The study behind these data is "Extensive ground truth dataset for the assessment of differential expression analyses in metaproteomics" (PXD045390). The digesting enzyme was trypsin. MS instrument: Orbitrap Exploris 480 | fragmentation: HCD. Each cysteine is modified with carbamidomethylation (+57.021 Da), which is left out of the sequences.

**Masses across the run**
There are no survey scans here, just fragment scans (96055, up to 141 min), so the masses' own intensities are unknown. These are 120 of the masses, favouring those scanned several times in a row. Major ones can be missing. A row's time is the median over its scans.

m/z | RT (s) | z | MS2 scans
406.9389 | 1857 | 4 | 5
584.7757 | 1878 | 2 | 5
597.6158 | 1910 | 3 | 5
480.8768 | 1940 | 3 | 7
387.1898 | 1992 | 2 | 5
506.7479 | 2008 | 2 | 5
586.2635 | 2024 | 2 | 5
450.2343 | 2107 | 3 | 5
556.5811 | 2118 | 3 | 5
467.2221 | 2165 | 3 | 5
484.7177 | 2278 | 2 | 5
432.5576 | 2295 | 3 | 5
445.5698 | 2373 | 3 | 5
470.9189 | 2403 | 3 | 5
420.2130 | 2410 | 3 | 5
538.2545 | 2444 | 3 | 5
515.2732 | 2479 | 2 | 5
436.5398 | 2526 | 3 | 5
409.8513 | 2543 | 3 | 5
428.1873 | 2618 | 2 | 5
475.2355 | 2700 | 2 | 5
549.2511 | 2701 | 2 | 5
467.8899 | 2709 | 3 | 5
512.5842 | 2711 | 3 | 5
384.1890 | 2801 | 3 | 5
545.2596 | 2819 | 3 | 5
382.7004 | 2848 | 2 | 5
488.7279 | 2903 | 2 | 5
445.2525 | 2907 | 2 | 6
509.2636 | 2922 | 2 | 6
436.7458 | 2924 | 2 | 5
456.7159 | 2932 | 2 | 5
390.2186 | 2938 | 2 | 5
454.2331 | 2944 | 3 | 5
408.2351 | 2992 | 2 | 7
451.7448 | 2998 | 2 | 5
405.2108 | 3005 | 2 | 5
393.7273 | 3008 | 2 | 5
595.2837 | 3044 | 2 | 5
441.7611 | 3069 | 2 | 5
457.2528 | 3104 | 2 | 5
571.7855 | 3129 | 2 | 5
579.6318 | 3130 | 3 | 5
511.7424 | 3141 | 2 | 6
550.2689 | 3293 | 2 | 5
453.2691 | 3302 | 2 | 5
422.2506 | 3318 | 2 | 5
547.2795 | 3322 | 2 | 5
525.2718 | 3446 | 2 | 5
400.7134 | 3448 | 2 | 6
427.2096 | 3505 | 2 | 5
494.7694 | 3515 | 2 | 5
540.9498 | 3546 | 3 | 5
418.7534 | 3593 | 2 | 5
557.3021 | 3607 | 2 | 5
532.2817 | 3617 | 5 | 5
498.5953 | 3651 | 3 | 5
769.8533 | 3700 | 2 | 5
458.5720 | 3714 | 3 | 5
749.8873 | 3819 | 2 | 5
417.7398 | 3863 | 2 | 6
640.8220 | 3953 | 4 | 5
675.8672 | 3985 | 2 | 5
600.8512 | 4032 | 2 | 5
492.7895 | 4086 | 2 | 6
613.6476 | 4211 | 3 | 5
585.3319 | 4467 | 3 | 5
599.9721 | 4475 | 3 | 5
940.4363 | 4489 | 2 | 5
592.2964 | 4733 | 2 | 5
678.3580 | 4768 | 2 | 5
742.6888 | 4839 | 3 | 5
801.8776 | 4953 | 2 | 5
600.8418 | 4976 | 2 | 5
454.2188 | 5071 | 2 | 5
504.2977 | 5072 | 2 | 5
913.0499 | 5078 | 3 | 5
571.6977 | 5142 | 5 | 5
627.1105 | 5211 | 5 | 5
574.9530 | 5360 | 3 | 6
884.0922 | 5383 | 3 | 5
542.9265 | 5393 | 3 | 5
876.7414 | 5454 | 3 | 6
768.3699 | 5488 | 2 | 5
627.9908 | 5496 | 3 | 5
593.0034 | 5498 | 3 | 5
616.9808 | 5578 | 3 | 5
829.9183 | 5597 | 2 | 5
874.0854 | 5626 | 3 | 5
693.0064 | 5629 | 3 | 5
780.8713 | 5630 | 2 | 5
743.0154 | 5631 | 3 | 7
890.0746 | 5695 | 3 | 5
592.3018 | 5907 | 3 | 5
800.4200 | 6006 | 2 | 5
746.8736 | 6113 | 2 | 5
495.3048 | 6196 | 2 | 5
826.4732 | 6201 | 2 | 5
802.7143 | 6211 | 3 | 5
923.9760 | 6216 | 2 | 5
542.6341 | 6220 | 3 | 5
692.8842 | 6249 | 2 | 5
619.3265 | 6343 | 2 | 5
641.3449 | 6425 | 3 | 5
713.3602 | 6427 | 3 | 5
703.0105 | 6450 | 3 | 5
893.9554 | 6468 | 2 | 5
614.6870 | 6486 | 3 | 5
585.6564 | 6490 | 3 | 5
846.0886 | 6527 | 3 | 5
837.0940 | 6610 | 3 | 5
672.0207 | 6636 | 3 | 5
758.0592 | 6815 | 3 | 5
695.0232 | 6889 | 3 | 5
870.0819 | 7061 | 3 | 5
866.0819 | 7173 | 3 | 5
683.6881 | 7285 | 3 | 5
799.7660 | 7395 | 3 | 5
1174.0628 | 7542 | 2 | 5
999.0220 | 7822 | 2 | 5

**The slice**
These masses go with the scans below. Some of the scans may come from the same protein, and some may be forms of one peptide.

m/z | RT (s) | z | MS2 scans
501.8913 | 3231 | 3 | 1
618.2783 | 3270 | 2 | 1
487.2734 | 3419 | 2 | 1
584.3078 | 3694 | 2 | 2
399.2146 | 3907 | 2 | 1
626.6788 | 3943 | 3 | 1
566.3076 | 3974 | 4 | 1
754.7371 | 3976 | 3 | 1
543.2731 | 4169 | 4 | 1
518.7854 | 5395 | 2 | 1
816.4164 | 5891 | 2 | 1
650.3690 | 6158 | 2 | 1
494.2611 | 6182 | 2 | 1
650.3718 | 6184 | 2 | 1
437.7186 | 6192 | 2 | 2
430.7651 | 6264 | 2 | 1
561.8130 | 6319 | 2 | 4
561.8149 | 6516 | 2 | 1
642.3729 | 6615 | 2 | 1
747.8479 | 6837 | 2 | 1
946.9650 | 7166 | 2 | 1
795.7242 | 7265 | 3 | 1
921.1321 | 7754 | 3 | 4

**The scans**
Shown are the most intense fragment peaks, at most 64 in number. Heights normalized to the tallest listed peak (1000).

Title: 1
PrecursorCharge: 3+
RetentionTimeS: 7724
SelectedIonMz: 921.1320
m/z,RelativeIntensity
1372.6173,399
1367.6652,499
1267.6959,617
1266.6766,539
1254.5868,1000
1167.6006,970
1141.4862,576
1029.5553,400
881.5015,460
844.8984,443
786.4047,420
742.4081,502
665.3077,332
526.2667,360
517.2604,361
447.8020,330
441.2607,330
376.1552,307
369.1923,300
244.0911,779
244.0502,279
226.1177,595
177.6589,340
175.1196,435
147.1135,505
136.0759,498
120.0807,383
Best hit: CTPHVGMGMVALIQVGDNPANLEPIK, fairly high, 90%
Protein: Putative pseudoazurin (azu, Q52825, Rhizobium leguminosarum)
Fragment matches: y1 (147.1135); y8 (881.5015); y8++ (441.2607); y11 (1167.6006); y12 (1266.6766); b11 (1141.4862); b12 (1254.5868); b13 (1367.6652)

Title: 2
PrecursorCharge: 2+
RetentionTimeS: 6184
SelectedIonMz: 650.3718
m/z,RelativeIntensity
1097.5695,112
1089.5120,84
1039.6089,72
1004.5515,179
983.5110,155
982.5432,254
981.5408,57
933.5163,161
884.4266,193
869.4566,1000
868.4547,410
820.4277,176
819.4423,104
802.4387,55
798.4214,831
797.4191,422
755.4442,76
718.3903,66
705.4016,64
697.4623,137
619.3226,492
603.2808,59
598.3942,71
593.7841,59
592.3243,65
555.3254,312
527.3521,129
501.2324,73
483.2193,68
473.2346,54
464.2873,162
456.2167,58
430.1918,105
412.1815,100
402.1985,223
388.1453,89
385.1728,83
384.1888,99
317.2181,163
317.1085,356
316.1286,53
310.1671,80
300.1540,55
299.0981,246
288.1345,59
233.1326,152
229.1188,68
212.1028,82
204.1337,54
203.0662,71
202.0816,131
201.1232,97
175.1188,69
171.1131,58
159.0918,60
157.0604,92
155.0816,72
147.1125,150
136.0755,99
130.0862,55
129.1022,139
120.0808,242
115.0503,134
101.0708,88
Best hit: M[Oxidation]IDNIVAPLIGK, fairly high, 90%
Protein: Chaperone protein similar to DnaK (RL1452, Q1MJB3, Rhizobium johnstonii)
Fragment matches: y1 (147.1125); y2 (204.1337); y3 (317.2181); y5 (527.3521); y6 (598.3942); y7 (697.4623); y10 (1039.6089); b5 (603.2808); b9 (983.5110); y1-H2O (129.1022); y1-NH3 (130.0862); a2 (233.1326)
Further peaks fit a co-eluting peptide: GGSDLAFGEFGLK (2+, m/z 649.32): b2 (115.0503); b3 (202.0816); b4 (317.1085); b5 (430.1918); y4 (464.2873); b6 (501.2324); y7 (797.4191); y8 (868.4547); y9 (981.5408)

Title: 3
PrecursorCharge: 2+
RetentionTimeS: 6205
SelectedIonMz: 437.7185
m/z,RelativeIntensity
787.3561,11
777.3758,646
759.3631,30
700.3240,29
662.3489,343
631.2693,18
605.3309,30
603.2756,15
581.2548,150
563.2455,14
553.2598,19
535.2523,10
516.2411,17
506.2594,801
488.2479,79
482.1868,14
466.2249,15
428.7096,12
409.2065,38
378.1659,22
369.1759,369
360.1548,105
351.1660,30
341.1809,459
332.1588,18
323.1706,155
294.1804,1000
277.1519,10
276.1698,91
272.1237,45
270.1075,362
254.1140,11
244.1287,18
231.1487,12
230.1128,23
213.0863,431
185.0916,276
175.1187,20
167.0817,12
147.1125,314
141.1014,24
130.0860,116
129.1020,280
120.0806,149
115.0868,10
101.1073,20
Best hit: PDGVPDFK, high, 99%
Protein: Putative pseudoazurin (azu, Q52825, Rhizobium leguminosarum)
Fragment matches: y1 (147.1125); y2 (294.1804); y3 (409.2065); y4 (506.2594); y5 (605.3309); y6 (662.3489); y7 (777.3758); b2 (213.0863); b3 (270.1075); b4 (369.1759); b5 (466.2249); b6 (581.2548); y1-H2O (129.1020); y1-NH3 (130.0860); y2-H2O (276.1698); y2-NH3 (277.1519); y4-H2O (488.2479); y7-H2O (759.3631); b4-H2O (351.1660); b6-H2O (563.2455); a2 (185.0916); a4 (341.1809); a6 (553.2598); p-H2O++ (428.7096); int(DGV) (272.1237); int(PDF) (360.1548); immonium K (101.1073); immonium F (120.0806)

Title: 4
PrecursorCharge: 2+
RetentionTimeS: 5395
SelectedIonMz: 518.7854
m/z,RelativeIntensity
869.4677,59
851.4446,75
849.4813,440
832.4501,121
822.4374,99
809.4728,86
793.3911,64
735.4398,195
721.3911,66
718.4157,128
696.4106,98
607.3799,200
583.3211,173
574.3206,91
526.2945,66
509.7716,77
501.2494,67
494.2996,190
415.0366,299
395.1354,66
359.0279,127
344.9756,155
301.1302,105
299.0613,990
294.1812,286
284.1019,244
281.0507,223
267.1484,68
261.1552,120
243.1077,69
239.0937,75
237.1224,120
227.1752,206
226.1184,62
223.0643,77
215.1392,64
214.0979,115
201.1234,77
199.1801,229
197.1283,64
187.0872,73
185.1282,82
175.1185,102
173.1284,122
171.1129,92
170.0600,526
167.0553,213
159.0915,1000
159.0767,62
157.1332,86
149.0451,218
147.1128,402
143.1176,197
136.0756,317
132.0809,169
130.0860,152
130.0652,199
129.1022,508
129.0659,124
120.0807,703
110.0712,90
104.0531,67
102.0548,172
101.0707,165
Best hit: WNQLSIFK at M+1, high, 99%
Protein: Chaperone protein similar to DnaK (RL1452, Q1MJB3, Rhizobium johnstonii)
Fragment matches: y1 (147.1128); y2 (294.1812); y4 (494.2996); y5 (607.3799); y6 (735.4398); y7 (849.4813); b2 (301.1302); y1-H2O (129.1022); y1-NH3 (130.0860); y6-NH3 (718.4157); y7-NH3 (832.4501); b2-NH3 (284.1019); p-NH3++ (509.7716); immonium Q (101.0707); immonium F (120.0807); immonium W (159.0915)

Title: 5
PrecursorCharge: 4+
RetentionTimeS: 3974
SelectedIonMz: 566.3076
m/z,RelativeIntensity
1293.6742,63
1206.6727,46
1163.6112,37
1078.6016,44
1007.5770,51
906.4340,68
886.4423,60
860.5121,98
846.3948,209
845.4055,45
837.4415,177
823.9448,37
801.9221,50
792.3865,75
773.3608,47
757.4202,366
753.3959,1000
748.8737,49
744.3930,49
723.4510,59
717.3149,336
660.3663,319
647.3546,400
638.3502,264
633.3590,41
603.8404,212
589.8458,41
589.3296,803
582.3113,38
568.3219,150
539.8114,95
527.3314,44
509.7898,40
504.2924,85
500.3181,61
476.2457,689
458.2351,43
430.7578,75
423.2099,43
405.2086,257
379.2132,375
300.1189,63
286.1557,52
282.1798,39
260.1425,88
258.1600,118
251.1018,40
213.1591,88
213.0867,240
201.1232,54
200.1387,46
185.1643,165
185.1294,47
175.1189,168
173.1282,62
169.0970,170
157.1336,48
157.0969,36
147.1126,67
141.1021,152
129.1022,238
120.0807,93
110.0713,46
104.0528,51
Best hit: IVTGRPVHFAGASPDPALATER, high, 99%
Protein: Chaperone protein similar to DnaK (RL1452, Q1MJB3, Rhizobium johnstonii)
Fragment matches: y1 (175.1189); y3 (405.2086); y4 (476.2457); y5 (589.3296); y6 (660.3663); y7 (757.4202); y7++ (379.2132); b2 (213.1591); b5 (527.3314); b7 (723.4510); b8 (860.5121); b8++ (430.7578); b9 (1007.5770); b9++ (504.2924); b10++ (539.8114); b11++ (568.3219); b12 (1206.6727); b12++ (603.8404); b13++ (647.3546); b15++ (753.3959); b16++ (801.9221); b17++ (837.4415); y4-H2O (458.2351); b13-H2O++ (638.3502); b15-H2O++ (744.3930); a2 (185.1643); int(PA-CO) (141.1021); int(AL-CO) (157.1336); int(PA) (169.0970); int(VT-CO) (173.1282); int(AL) (185.1294); int(VT) (201.1232); int(PD) (213.0867); int(PAL) (282.1798); int(SPD) (300.1189); immonium H (110.0713); immonium F (120.0807)

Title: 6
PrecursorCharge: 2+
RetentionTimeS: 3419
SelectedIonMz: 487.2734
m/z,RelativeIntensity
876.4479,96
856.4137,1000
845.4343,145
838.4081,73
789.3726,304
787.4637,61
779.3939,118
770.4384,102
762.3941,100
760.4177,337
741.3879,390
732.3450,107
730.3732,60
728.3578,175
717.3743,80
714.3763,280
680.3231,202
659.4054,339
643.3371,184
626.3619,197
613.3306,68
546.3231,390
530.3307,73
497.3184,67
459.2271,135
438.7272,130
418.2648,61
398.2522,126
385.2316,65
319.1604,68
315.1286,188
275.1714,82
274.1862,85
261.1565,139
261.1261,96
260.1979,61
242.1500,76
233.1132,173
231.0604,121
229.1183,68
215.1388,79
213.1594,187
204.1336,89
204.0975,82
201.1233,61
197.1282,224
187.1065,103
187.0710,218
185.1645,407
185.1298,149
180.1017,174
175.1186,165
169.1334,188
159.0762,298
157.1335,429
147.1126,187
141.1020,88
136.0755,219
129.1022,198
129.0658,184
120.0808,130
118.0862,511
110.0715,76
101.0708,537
Best hit: DAQLGASALK, fairly high, 90%
Protein: Chaperone protein similar to DnaK (RL1452, Q1MJB3, Rhizobium johnstonii)
Fragment matches: y1 (147.1126); y2 (260.1979); y4 (418.2648); y6 (546.3231); y7 (659.4054); y8 (787.4637); b2 (187.0710); b3 (315.1286); y1-H2O (129.1022); y8-NH3 (770.4384); y8-H2O++ (385.2316); a2 (159.0762); immonium Q (101.0708)

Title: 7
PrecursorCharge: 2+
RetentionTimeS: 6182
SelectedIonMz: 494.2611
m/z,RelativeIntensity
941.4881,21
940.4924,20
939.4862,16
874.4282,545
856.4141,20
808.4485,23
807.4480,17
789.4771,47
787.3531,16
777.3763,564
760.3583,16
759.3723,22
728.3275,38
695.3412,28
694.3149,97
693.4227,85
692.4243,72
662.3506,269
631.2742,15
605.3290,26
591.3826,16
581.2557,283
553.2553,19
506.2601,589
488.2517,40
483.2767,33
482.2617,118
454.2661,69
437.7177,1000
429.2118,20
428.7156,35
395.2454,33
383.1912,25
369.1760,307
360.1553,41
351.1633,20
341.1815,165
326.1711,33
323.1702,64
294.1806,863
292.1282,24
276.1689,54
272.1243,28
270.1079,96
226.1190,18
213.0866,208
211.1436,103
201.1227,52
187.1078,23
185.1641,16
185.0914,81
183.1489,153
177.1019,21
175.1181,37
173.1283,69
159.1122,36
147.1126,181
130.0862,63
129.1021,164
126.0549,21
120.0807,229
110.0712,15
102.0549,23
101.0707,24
Against scan 3, this peptide measures about 113.09 Da heavier. Shared peaks include scan 3's y1, y2, y4, y5, y6 and y7. Moved by the same mass: that scan's b2 to 326.1711 (b3 here), b3 to 383.1912 (b4 here), b4 to 482.2617 (b5 here).
Best hit: IPDGVPDFK, high, 99%
Protein: Putative pseudoazurin (azu, Q52825, Rhizobium leguminosarum)
Fragment matches: y1 (147.1126); y2 (294.1806); y4 (506.2601); y5 (605.3290); y6 (662.3506); y7 (777.3763); y8 (874.4282); y8++ (437.7177); b2 (211.1436); b3 (326.1711); b4 (383.1912); b5 (482.2617); y1-H2O (129.1021); y1-NH3 (130.0862); y2-H2O (276.1689); y4-H2O (488.2517); y7-H2O (759.3723); y8-H2O (856.4141); y8-H2O++ (428.7156); a2 (183.1489); a5 (454.2661); int(PD-CO) (185.0914); int(PD) (213.0866); int(PDG) (270.1079); int(DGV) (272.1243); int(PDF) (360.1553); int(PDGV) (369.1760); int(PDGVPD) (581.2557); immonium F (120.0807)

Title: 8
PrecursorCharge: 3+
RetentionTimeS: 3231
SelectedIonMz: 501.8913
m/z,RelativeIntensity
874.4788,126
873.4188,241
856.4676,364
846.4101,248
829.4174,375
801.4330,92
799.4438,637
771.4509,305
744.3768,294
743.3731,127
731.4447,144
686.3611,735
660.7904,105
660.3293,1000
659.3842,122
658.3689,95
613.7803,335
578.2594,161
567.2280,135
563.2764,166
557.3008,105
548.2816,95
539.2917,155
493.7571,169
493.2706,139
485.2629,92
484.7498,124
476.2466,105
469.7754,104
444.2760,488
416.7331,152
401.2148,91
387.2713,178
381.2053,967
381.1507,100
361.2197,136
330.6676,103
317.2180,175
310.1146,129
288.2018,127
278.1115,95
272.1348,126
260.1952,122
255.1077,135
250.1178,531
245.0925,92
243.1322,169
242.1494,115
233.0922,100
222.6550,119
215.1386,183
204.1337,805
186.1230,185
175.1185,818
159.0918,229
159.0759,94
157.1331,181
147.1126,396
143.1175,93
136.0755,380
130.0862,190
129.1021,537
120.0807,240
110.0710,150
Best hit: NYAGDHWPSDVSR, high, 99%
Protein: Chaperone protein similar to DnaK (RL1452, Q1MJB3, Rhizobium johnstonii)
Fragment matches: y1 (175.1185); y3 (361.2197); y4 (476.2466); y5 (563.2764); y6 (660.3293); y6++ (330.6676); y7 (846.4101); y10++ (578.2594); y11++ (613.7803); b2 (278.1115); a2 (250.1178); int(GDH) (310.1146); int(AGDH) (381.1507); immonium H (110.0710); immonium Y (136.0755); immonium W (159.0918)

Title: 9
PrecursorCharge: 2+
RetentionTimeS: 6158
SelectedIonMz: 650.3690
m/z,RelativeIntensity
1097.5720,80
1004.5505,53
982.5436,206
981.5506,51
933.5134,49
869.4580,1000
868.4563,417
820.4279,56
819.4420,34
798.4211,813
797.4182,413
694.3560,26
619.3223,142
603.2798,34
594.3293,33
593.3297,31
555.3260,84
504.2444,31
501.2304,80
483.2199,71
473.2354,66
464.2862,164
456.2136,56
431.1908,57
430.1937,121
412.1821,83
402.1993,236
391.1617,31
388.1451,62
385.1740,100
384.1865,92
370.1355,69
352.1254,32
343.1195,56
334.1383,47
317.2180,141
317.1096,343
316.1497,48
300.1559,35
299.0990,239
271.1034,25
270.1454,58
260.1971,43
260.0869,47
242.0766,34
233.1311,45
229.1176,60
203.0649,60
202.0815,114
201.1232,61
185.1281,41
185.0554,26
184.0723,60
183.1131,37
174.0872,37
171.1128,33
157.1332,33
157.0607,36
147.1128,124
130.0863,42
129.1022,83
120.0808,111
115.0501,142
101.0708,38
The same precursor as scan 2 and at about the same time. The peaks in common include scan 2's b5, y1 and y3.
Best hit: M[Oxidation]IDNIVAPLIGK, fairly high, 85%; else another sequence or form, very low, 15%
Protein: Chaperone protein similar to DnaK (RL1452, Q1MJB3, Rhizobium johnstonii)
Fragment matches: y1 (147.1128); y3 (317.2180); b5 (603.2798); y1-H2O (129.1022); y1-NH3 (130.0863); a2 (233.1311)
Further peaks fit a co-eluting peptide: GGSDLAFGEFGLK (2+, m/z 649.32): b2 (115.0501); b3 (202.0815); y2 (260.1971); b4 (317.1096); b5 (430.1937); y4 (464.2862); b6 (501.2304); y5 (593.3297); y7 (797.4182); y8 (868.4563)

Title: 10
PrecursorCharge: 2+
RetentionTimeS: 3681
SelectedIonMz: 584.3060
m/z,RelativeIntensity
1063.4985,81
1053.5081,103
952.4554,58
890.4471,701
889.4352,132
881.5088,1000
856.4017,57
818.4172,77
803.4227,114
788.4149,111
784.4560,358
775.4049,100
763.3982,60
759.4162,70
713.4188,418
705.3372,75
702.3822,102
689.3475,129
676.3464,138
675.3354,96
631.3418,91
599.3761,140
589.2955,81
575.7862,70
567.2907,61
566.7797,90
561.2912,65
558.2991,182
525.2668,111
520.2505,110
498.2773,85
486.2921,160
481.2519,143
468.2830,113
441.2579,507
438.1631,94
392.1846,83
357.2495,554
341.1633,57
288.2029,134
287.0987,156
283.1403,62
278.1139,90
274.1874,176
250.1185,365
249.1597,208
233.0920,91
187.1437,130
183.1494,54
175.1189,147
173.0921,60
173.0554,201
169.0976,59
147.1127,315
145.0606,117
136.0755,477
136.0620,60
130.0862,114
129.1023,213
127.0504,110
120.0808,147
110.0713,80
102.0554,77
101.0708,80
Against scan 1, the neutral mass is about 1593.78 Da lighter. Shared peaks include scan 1's y1, y8 and y8++.
Best hit: GDNPANLEPIK, high, 99%
Protein: Putative pseudoazurin (azu, Q52825, Rhizobium leguminosarum)
Fragment matches: y1 (147.1127); y3 (357.2495); y4 (486.2921); y5 (599.3761); y6 (713.4188); y7 (784.4560); y8 (881.5088); y8++ (441.2579); y9++ (498.2773); b2 (173.0554); b3 (287.0987); y1-H2O (129.1023); y1-NH3 (130.0862); y4-H2O (468.2830); b5-NH3 (438.1631); a2 (145.0606); p-NH3++ (575.7862); int(PA) (169.0976); int(NPA) (283.1403); int(PANLE) (525.2668); immonium E (102.0554)

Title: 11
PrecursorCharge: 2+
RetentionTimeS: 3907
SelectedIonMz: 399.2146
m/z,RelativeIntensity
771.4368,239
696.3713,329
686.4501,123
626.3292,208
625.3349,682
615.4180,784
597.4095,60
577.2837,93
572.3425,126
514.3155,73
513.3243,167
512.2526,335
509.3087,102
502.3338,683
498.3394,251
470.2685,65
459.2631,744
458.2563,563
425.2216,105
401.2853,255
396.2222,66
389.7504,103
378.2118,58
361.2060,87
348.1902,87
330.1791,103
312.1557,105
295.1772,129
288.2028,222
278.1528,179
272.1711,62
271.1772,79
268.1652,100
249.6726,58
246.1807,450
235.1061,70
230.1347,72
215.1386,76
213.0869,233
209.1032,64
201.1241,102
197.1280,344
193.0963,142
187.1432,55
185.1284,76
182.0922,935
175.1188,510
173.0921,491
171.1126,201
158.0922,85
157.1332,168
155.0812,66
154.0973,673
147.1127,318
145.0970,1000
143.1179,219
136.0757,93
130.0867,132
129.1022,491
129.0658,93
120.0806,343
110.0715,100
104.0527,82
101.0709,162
Best hit: TALSFMK, high, 98%
Protein: Chaperone protein similar to DnaK (RL1452, Q1MJB3, Rhizobium johnstonii)
Fragment matches: y1 (147.1127); y2 (278.1528); y3 (425.2216); y4 (512.2526); y5 (625.3349); y6 (696.3713); b2 (173.0921); y1-H2O (129.1022); y1-NH3 (130.0867); b2-H2O (155.0812); b3-H2O (268.1652); a2 (145.0970); int(LSF-H2O) (330.1791); int(LSF) (348.1902); immonium M (104.0527); immonium F (120.0806)

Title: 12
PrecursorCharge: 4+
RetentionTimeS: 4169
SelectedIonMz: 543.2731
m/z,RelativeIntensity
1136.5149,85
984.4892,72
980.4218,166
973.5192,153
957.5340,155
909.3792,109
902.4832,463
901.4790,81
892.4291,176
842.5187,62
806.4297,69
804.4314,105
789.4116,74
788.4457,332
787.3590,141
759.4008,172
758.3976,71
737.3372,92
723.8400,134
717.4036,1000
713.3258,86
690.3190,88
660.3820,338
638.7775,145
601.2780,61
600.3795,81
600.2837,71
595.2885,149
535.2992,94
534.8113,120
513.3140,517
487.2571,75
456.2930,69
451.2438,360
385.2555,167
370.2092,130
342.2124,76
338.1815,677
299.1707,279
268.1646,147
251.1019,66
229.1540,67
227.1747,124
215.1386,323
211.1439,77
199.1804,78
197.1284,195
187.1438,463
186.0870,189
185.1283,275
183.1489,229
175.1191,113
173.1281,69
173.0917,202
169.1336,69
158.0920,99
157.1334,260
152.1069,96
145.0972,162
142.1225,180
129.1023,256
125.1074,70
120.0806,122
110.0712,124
Best hit: LTATPIGHSGVGVAGDHFDYR, high, 99%
Protein: Chaperone protein similar to DnaK (RL1452, Q1MJB3, Rhizobium johnstonii)
Fragment matches: y1 (175.1191); y2 (338.1815); y4 (600.2837); y5 (737.3372); y7 (909.3792); y8 (980.4218); y10 (1136.5149); y13++ (690.3190); y15++ (787.3590); y17++ (892.4291); y17+++ (595.2885); b2 (215.1386); y1-NH3 (158.0920); b2-H2O (197.1284); b3-H2O (268.1646); a2 (187.1438); immonium H (110.0712); immonium F (120.0806)
Further peaks fit a co-eluting peptide: LANAGFGAPLR (2+, m/z 543.81): b2 (185.1283); b3 (299.1707); b4 (370.2092); y3 (385.2555); y4 (456.2930); y5 (513.3140); y6 (660.3820); y7 (717.4036); y8 (788.4457); y9 (902.4832); y10 (973.5192)

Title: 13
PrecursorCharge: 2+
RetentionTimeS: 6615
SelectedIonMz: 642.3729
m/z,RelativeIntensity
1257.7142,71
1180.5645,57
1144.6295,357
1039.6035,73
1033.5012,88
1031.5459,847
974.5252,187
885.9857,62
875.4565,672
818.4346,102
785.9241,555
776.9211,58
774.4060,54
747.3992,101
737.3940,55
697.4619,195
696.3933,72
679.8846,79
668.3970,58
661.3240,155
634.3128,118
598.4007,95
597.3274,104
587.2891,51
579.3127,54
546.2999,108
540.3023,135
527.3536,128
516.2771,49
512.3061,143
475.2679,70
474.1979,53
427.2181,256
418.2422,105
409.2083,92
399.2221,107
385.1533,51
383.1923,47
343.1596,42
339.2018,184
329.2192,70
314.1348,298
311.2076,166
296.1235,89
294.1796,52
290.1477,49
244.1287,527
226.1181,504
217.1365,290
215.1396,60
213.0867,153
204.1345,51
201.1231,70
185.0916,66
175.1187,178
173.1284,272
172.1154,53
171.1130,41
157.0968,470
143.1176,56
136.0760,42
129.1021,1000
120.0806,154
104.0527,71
Against scan 2, this peptide measures about 16.00 Da lighter. The peaks in common include that scan's y2, y5, y6, y7 and y10. Shifted by that mass: scan 2's b5 to 587.2891.
Best hit: MIDNIVAPLIGK, fairly high, 90%
Protein: Chaperone protein similar to DnaK (RL1452, Q1MJB3, Rhizobium johnstonii)
Fragment matches: y2 (204.1345); y5 (527.3536); y6 (598.4007); y7 (697.4619); y10 (1039.6035); b4 (474.1979); b5 (587.2891); y1-H2O (129.1021); a2 (217.1365); immonium M (104.0527)
Further peaks fit a co-eluting peptide: GVSLPDTLLGVGALTDKDR (3+, m/z 643.02): b2 (157.0968); y1 (175.1187); b3 (244.1287); y2 (290.1477); y3 (418.2422); y5 (634.3128); y6 (747.3992); y7 (818.4346); y8 (875.4565); y9 (974.5252); y10 (1031.5459); y11 (1144.6295); y12 (1257.7142)

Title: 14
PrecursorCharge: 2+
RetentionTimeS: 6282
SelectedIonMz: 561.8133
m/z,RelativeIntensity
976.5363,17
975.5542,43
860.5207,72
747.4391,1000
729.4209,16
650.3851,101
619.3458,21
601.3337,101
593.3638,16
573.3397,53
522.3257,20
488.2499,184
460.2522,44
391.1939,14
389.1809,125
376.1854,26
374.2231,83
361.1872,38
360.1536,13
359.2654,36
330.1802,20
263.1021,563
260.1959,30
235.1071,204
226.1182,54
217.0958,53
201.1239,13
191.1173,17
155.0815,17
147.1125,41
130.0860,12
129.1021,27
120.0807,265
Best hit: FDIPGAYVLK, high, 99%
Protein: Putative pseudoazurin (azu, Q52825, Rhizobium leguminosarum)
Fragment matches: y1 (147.1125); y2 (260.1959); y3 (359.2654); y4 (522.3257); y5 (593.3638); y6 (650.3851); y7 (747.4391); y7++ (374.2231); y8 (860.5207); y9 (975.5542); b2 (263.1021); b3 (376.1854); y1-H2O (129.1021); y1-NH3 (130.0860); a2 (235.1071); int(PG) (155.0815); int(PGA) (226.1182); int(PGAY) (389.1809); int(GAYV) (391.1939); int(PGAYV) (488.2499); int(PGAYVL) (601.3337); immonium F (120.0807)

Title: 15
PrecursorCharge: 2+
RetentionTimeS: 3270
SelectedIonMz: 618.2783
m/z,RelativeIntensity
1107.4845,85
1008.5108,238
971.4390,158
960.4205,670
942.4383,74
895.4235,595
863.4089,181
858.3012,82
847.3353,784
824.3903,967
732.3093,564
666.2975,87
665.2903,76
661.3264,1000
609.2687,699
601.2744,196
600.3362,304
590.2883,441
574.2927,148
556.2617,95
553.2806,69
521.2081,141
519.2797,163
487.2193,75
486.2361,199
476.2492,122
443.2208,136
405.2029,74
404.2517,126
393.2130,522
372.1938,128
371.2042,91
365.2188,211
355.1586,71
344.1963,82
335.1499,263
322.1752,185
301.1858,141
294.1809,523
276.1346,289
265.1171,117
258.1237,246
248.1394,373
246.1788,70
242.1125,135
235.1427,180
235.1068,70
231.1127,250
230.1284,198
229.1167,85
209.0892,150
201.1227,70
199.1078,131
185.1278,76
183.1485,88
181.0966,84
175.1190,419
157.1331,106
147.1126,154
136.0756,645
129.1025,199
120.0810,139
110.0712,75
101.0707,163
Best hit: QFIDNPGECR, high, 99%
Protein: Chaperone protein similar to DnaK (RL1452, Q1MJB3, Rhizobium johnstonii)
Fragment matches: y1 (175.1190); y2 (335.1499); y4 (521.2081); y6 (732.3093); y7 (847.3353); y8 (960.4205); y9 (1107.4845); b2 (276.1346); b2-H2O (258.1237); b3-H2O (371.2042); b3-NH3 (372.1938); b4-H2O (486.2361); b4-NH3 (487.2193); a1 (101.0707); a2 (248.1394); p-H2O++ (609.2687); immonium F (120.0810)
Further peaks fit a co-eluting peptide: EPLAYANATER (2+, m/z 617.80): y4 (476.2492); y5 (590.2883); y6 (661.3264); y7 (824.3903); y8 (895.4235); y9 (1008.5108)

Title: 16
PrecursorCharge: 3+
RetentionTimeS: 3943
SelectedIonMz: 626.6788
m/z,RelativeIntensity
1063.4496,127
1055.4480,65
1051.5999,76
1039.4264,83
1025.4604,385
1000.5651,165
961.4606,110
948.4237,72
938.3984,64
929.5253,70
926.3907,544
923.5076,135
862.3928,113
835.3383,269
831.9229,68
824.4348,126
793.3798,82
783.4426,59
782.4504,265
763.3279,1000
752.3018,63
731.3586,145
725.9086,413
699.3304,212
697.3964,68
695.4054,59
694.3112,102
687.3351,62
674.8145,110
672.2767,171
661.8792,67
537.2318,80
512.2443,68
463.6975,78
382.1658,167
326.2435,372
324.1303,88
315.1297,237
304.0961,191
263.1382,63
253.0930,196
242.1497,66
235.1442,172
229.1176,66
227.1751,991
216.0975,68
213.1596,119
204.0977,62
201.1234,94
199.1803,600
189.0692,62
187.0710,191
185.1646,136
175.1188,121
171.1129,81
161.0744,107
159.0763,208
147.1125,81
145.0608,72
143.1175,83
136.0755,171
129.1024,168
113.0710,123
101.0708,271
Against scan 6, the neutral mass is about 904.48 Da heavier. Shared peaks include scan 6's b2 and b3. Shifted by that mass: scan 6's y1 to 1051.5999 (y10 here).
Best hit: DAQLGASALKVEAGHAAIR, high, 99%
Protein: Chaperone protein similar to DnaK (RL1452, Q1MJB3, Rhizobium johnstonii)
Fragment matches: y1 (175.1188); y8 (824.4348); y9 (923.5076); y10 (1051.5999); y13++ (661.8792); y14++ (697.3964); y15++ (725.9086); y16++ (782.4504); b2 (187.0710); b3 (315.1297); a2 (159.0763); immonium Q (101.0708)
Further peaks fit a co-eluting peptide: LLVYPENM[Oxidation]EK (2+, m/z 626.32): y1 (147.1125); b2 (227.1751); b3 (326.2435); y4 (537.2318); y6 (763.3279); y7 (926.3907); y8 (1025.4604)

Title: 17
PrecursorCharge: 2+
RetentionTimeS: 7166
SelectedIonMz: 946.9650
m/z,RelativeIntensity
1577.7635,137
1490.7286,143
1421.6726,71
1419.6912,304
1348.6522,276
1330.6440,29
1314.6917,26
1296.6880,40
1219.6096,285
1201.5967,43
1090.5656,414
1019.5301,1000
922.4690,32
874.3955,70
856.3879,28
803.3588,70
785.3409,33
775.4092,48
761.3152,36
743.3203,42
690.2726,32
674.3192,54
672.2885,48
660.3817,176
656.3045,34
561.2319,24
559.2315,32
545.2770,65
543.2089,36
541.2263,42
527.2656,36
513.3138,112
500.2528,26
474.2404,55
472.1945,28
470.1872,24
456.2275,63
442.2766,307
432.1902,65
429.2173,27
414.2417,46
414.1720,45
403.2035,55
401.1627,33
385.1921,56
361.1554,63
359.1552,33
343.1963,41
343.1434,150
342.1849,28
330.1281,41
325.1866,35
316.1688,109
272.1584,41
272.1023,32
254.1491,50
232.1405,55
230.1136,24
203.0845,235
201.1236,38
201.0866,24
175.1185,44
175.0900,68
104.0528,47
Best hit: MALSAAEEAPFDFAPLGR, high, 99%
Protein: Chaperone protein similar to DnaK (RL1452, Q1MJB3, Rhizobium johnstonii)
Fragment matches: y1 (175.1185); y2 (232.1405); y4 (442.2766); y5 (513.3138); y6 (660.3817); y7 (775.4092); y8 (922.4690); y9 (1019.5301); y10 (1090.5656); y11 (1219.6096); y12 (1348.6522); y13 (1419.6912); y14 (1490.7286); y15 (1577.7635); b2 (203.0845); b3 (316.1688); b4 (403.2035); b5 (474.2404); b6 (545.2770); b7 (674.3192); b8 (803.3588); b9 (874.3955); y11-H2O (1201.5967); y12-H2O (1330.6440); b4-H2O (385.1921); b5-H2O (456.2275); b6-H2O (527.2656); b7-H2O (656.3045); b9-H2O (856.3879); a2 (175.0900); int(AE) (201.0866); int(LS) (201.1236); int(SAA) (230.1136); int(ALS-H2O) (254.1491); int(ALS) (272.1584); int(AEE) (330.1281); int(ALSA) (343.1963); int(SAAE) (359.1552); immonium M (104.0528)

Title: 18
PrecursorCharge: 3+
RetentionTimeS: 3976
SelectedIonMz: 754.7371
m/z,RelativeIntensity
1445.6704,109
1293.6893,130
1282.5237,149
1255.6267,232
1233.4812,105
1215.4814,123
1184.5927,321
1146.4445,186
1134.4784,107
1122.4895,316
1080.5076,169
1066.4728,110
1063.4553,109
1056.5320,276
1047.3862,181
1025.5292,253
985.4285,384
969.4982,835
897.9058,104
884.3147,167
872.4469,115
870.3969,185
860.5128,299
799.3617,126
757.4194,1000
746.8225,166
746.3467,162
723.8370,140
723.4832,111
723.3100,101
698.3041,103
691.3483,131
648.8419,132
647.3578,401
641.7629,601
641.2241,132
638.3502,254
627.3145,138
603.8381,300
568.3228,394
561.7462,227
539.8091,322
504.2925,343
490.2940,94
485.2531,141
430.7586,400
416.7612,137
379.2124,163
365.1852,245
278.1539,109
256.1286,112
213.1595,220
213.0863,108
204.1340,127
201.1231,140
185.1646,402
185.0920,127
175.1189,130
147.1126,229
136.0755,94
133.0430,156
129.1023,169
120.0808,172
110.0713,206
The same neutral mass as scan 5, in a different charge state and at about the same time. Recurring here: that scan's b9++, b10++, b11++, b12++, b13++, y1, y7 and y7++.
Best hit: IVTGRPVHFAGASPDPALATER, fairly high, 90%
Protein: Chaperone protein similar to DnaK (RL1452, Q1MJB3, Rhizobium johnstonii)
Fragment matches: y1 (175.1189); y7 (757.4194); y7++ (379.2124); y8 (872.4469); y9 (969.4982); y9++ (485.2531); y10 (1056.5320); y12 (1184.5927); y13 (1255.6267); y20++ (1025.5292); b2 (213.1595); b8 (860.5128); b8++ (430.7586); b9++ (504.2925); b10++ (539.8091); b11++ (568.3228); b12++ (603.8381); b13++ (647.3578); b13-H2O++ (638.3502); a2 (185.1646); int(SP) (185.0920); int(VT) (201.1231); int(PD) (213.0863); int(ASP) (256.1286); immonium H (110.0713); immonium F (120.0808)

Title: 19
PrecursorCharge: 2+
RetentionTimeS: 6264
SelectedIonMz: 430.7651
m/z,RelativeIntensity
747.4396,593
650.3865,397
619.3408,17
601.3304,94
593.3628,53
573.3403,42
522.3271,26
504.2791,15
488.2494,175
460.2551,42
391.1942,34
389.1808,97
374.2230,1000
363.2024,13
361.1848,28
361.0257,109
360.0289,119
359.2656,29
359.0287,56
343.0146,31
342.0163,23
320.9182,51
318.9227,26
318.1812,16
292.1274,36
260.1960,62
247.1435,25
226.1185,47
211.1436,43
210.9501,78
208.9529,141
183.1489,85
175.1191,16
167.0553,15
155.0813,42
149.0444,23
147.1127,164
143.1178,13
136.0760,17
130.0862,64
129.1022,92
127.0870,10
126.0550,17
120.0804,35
Relative to scan 14, this peptide measures about 262.10 Da lighter. The peaks in common include scan 14's y1, y2, y3, y4, y5, y6, y7 and y7++.
Best hit: IPGAYVLK, high, 99%
Protein: Putative pseudoazurin (azu, Q52825, Rhizobium leguminosarum)
Fragment matches: y1 (147.1127); y2 (260.1960); y3 (359.2656); y4 (522.3271); y5 (593.3628); y6 (650.3865); y7 (747.4396); y7++ (374.2230); b2 (211.1436); b6 (601.3304); y1-H2O (129.1022); y1-NH3 (130.0862); a2 (183.1489); a6 (573.3403); int(PG-CO) (127.0870); int(PG) (155.0813); int(PGA) (226.1185); int(GAY) (292.1274); int(PGAY) (389.1808); int(GAYV) (391.1942); int(PGAYV) (488.2494); immonium Y (136.0760)

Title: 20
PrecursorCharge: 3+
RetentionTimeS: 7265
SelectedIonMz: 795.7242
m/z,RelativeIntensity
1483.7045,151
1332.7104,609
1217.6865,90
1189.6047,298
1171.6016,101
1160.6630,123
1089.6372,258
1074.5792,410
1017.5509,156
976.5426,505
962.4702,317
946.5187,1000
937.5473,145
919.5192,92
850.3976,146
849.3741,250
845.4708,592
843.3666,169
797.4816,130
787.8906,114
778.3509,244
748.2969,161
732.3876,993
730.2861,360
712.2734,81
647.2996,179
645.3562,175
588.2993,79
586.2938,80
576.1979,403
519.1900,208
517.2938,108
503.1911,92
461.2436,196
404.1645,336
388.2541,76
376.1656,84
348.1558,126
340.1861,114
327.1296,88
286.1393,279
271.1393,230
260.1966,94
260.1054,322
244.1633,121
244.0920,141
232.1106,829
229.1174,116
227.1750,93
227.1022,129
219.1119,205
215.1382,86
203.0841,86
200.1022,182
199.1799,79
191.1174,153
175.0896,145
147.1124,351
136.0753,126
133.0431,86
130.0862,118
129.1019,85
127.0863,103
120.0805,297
Best hit: AQALGFDFGTTNTVLAMADGGATR, fairly high, 90%
Protein: Chaperone protein similar to DnaK (RL1452, Q1MJB3, Rhizobium johnstonii)
Fragment matches: y5 (461.2436); y7 (647.2996); y8 (778.3509); y9 (849.3741); y10 (962.4702); b2 (200.1022); b3 (271.1393); b6 (588.2993); b8 (850.3976); immonium F (120.0805)
Further peaks fit a co-eluting peptide: CVDGALGAELLQAFK (2+, m/z 796.41): y1 (147.1124); b2 (260.1054); b5 (503.1911); y8 (919.5192); y9 (976.5426); y11 (1160.6630); y12 (1217.6865); y13 (1332.7104)

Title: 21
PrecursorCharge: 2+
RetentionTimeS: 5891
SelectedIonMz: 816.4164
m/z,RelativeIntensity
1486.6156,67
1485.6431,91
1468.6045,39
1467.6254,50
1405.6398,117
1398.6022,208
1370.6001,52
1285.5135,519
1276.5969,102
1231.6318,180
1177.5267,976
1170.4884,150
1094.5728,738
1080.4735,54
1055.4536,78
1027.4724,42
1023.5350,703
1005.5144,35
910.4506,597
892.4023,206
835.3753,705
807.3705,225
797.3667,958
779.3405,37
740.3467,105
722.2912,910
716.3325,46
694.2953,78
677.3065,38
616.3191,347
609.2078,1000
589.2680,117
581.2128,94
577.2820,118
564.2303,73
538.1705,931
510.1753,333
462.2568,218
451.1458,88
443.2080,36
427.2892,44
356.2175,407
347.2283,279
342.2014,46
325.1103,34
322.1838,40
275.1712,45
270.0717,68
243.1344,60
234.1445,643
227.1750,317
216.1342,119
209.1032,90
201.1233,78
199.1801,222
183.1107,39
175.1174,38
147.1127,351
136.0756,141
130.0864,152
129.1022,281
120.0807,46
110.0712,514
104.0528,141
Best hit: ILEVPSNYYSSFGR, fairly high, 90%
Protein: Chaperone protein similar to DnaK (RL1452, Q1MJB3, Rhizobium johnstonii)
Fragment matches: y1 (175.1174); y6 (716.3325); y9 (1080.4735); y10 (1177.5267); y10++ (589.2680); y11 (1276.5969); y12 (1405.6398); b2 (227.1750); b3 (356.2175); a2 (199.1801); immonium F (120.0807); immonium Y (136.0756)

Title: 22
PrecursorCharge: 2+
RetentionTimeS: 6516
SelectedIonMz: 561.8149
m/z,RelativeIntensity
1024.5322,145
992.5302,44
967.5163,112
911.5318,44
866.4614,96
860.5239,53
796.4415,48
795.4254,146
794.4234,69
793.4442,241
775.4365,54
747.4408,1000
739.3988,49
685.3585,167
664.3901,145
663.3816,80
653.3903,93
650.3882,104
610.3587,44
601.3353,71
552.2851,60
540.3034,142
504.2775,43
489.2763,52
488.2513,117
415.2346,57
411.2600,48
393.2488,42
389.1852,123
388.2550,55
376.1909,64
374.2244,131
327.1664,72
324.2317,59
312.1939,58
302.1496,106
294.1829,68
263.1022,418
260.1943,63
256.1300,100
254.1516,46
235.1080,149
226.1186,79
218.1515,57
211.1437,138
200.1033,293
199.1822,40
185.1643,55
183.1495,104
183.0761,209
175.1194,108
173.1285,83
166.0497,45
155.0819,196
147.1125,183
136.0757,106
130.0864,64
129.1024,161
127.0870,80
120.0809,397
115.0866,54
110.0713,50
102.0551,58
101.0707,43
Same precursor as scan 14, but 4 min later. Shared peaks include scan 14's b2, b3, y1, y2, y6, y7, y7++ and y8.
Best hit: FDIPGAYVLK, high, 99%
Protein: Putative pseudoazurin (azu, Q52825, Rhizobium leguminosarum)
Fragment matches: y1 (147.1125); y2 (260.1943); y6 (650.3882); y7 (747.4408); y7++ (374.2244); y8 (860.5239); b2 (263.1022); b3 (376.1909); y1-H2O (129.1024); y1-NH3 (130.0864); a2 (235.1080); int(PGA) (226.1186); int(PGAY) (389.1852); int(PGAYV) (488.2513); int(PGAYVL) (601.3353); immonium F (120.0809); immonium Y (136.0757)

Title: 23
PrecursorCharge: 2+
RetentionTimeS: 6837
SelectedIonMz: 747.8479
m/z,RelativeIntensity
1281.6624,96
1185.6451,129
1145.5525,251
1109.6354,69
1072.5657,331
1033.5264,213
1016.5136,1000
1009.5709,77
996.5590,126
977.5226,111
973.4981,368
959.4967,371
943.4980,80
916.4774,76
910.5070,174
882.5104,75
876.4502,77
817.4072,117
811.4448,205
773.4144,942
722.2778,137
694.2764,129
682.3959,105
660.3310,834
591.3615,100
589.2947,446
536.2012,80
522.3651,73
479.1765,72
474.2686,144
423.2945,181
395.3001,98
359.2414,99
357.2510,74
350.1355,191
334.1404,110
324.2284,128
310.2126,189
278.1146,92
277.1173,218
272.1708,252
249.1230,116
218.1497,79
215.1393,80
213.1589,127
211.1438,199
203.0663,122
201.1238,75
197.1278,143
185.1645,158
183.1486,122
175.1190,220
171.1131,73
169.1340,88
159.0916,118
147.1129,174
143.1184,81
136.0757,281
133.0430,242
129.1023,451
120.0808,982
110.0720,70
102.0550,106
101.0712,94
Best hit: SDFEGWIADDLAR, high, 99%
Protein: Chaperone protein similar to DnaK (RL1452, Q1MJB3, Rhizobium johnstonii)
Fragment matches: y1 (175.1190); y3 (359.2414); y4 (474.2686); y5 (589.2947); y6 (660.3310); y7 (773.4144); y8 (959.4967); y9 (1016.5136); y10 (1145.5525); b2 (203.0663); b3 (350.1355); b4 (479.1765); b5 (536.2012); b6 (722.2778); int(FE-CO) (249.1230); int(FE) (277.1173); int(FEG) (334.1404); immonium E (102.0550); immonium F (120.0808); immonium W (159.0916)
Further peaks fit a co-eluting peptide: VPLIVGVIDPTTDR (2+, m/z 747.93): b2 (197.1278); b3 (310.2126); b4 (423.2945); b5 (522.3651); y7 (817.4072); y8 (916.4774); y9 (973.4981); y10 (1072.5657); y11 (1185.6451)

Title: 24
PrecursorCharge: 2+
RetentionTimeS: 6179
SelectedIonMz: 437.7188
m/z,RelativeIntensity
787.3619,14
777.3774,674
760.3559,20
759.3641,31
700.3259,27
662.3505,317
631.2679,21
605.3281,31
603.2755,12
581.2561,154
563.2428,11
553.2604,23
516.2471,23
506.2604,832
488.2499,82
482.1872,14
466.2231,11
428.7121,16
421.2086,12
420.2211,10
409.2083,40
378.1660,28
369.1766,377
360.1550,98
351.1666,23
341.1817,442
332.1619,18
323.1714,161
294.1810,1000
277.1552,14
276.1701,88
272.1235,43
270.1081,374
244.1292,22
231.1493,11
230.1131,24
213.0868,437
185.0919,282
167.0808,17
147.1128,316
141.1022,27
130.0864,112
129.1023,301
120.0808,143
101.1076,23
The same precursor as scan 3 and at about the same time. Shared peaks include that scan's b6, y1, y2, y3, y4, y5, y6 and y7.
Best hit: PDGVPDFK, high, 99%
Protein: Putative pseudoazurin (azu, Q52825, Rhizobium leguminosarum)
Fragment matches: y1 (147.1128); y2 (294.1810); y3 (409.2083); y4 (506.2604); y5 (605.3281); y6 (662.3505); y7 (777.3774); b2 (213.0868); b3 (270.1081); b4 (369.1766); b6 (581.2561); y1-H2O (129.1023); y1-NH3 (130.0864); y2-H2O (276.1701); y2-NH3 (277.1552); y4-H2O (488.2499); y7-H2O (759.3641); y7-NH3 (760.3559); b4-H2O (351.1666); b6-H2O (563.2428); a2 (185.0919); a4 (341.1817); a6 (553.2604); p-H2O++ (428.7121); int(DGV) (272.1235); int(PDF) (360.1550); immonium K (101.1076); immonium F (120.0808)

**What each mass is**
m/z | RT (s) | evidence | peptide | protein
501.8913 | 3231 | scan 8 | NYAGDHWPSDVSR | Chaperone protein similar to DnaK (Q1MJB3)
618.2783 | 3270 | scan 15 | QFIDNPGECR | Chaperone protein similar to DnaK (Q1MJB3)
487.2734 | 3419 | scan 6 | DAQLGASALK | Chaperone protein similar to DnaK (Q1MJB3)
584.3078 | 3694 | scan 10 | GDNPANLEPIK | azu
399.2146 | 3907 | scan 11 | TALSFMK | Chaperone protein similar to DnaK (Q1MJB3)
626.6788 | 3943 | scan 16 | DAQLGASALKVEAGHAAIR | Chaperone protein similar to DnaK (Q1MJB3)
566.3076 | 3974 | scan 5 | IVTGRPVHFAGASPDPALATER | Chaperone protein similar to DnaK (Q1MJB3)
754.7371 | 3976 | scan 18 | IVTGRPVHFAGASPDPALATER | Chaperone protein similar to DnaK (Q1MJB3)
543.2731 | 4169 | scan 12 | LTATPIGHSGVGVAGDHFDYR | Chaperone protein similar to DnaK (Q1MJB3)
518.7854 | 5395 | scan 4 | WNQLSIFK at M+1 | Chaperone protein similar to DnaK (Q1MJB3)
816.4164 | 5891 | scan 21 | ILEVPSNYYSSFGR | Chaperone protein similar to DnaK (Q1MJB3)
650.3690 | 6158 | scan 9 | M[Oxidation]IDNIVAPLIGK | Chaperone protein similar to DnaK (Q1MJB3)
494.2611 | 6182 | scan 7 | IPDGVPDFK | azu
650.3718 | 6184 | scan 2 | M[Oxidation]IDNIVAPLIGK | Chaperone protein similar to DnaK (Q1MJB3)
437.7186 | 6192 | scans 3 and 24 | PDGVPDFK | azu
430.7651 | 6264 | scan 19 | IPGAYVLK | azu
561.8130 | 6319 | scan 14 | FDIPGAYVLK | azu
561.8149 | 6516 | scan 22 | FDIPGAYVLK | azu
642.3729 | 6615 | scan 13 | MIDNIVAPLIGK | Chaperone protein similar to DnaK (Q1MJB3)
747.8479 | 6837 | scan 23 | SDFEGWIADDLAR | Chaperone protein similar to DnaK (Q1MJB3)
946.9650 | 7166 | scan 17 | MALSAAEEAPFDFAPLGR | Chaperone protein similar to DnaK (Q1MJB3)
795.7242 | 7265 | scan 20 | AQALGFDFGTTNTVLAMADGGATR | Chaperone protein similar to DnaK (Q1MJB3)
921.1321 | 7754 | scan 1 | CTPHVGMGMVALIQVGDNPANLEPIK | azu

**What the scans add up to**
- Scans 1, 3, 7, 10, 14, 19, 22 and 24: 6 peptides of Putative pseudoazurin (azu, Q52825, Rhizobium leguminosarum). These scans cover residues 72-80 and 91-126 of its 152 residues.
- Scans 2, 4, 5, 6, 8, 9, 11, 12, 13, 15, 16, 17, 18, 20, 21 and 23: 13 peptides of Chaperone protein similar to DnaK (RL1452, Q1MJB3, Rhizobium johnstonii). These scans cover residues 2-25, 41-76, 115-149, 209-241, 251-272, 317-334 and 343-355 of its 430 residues.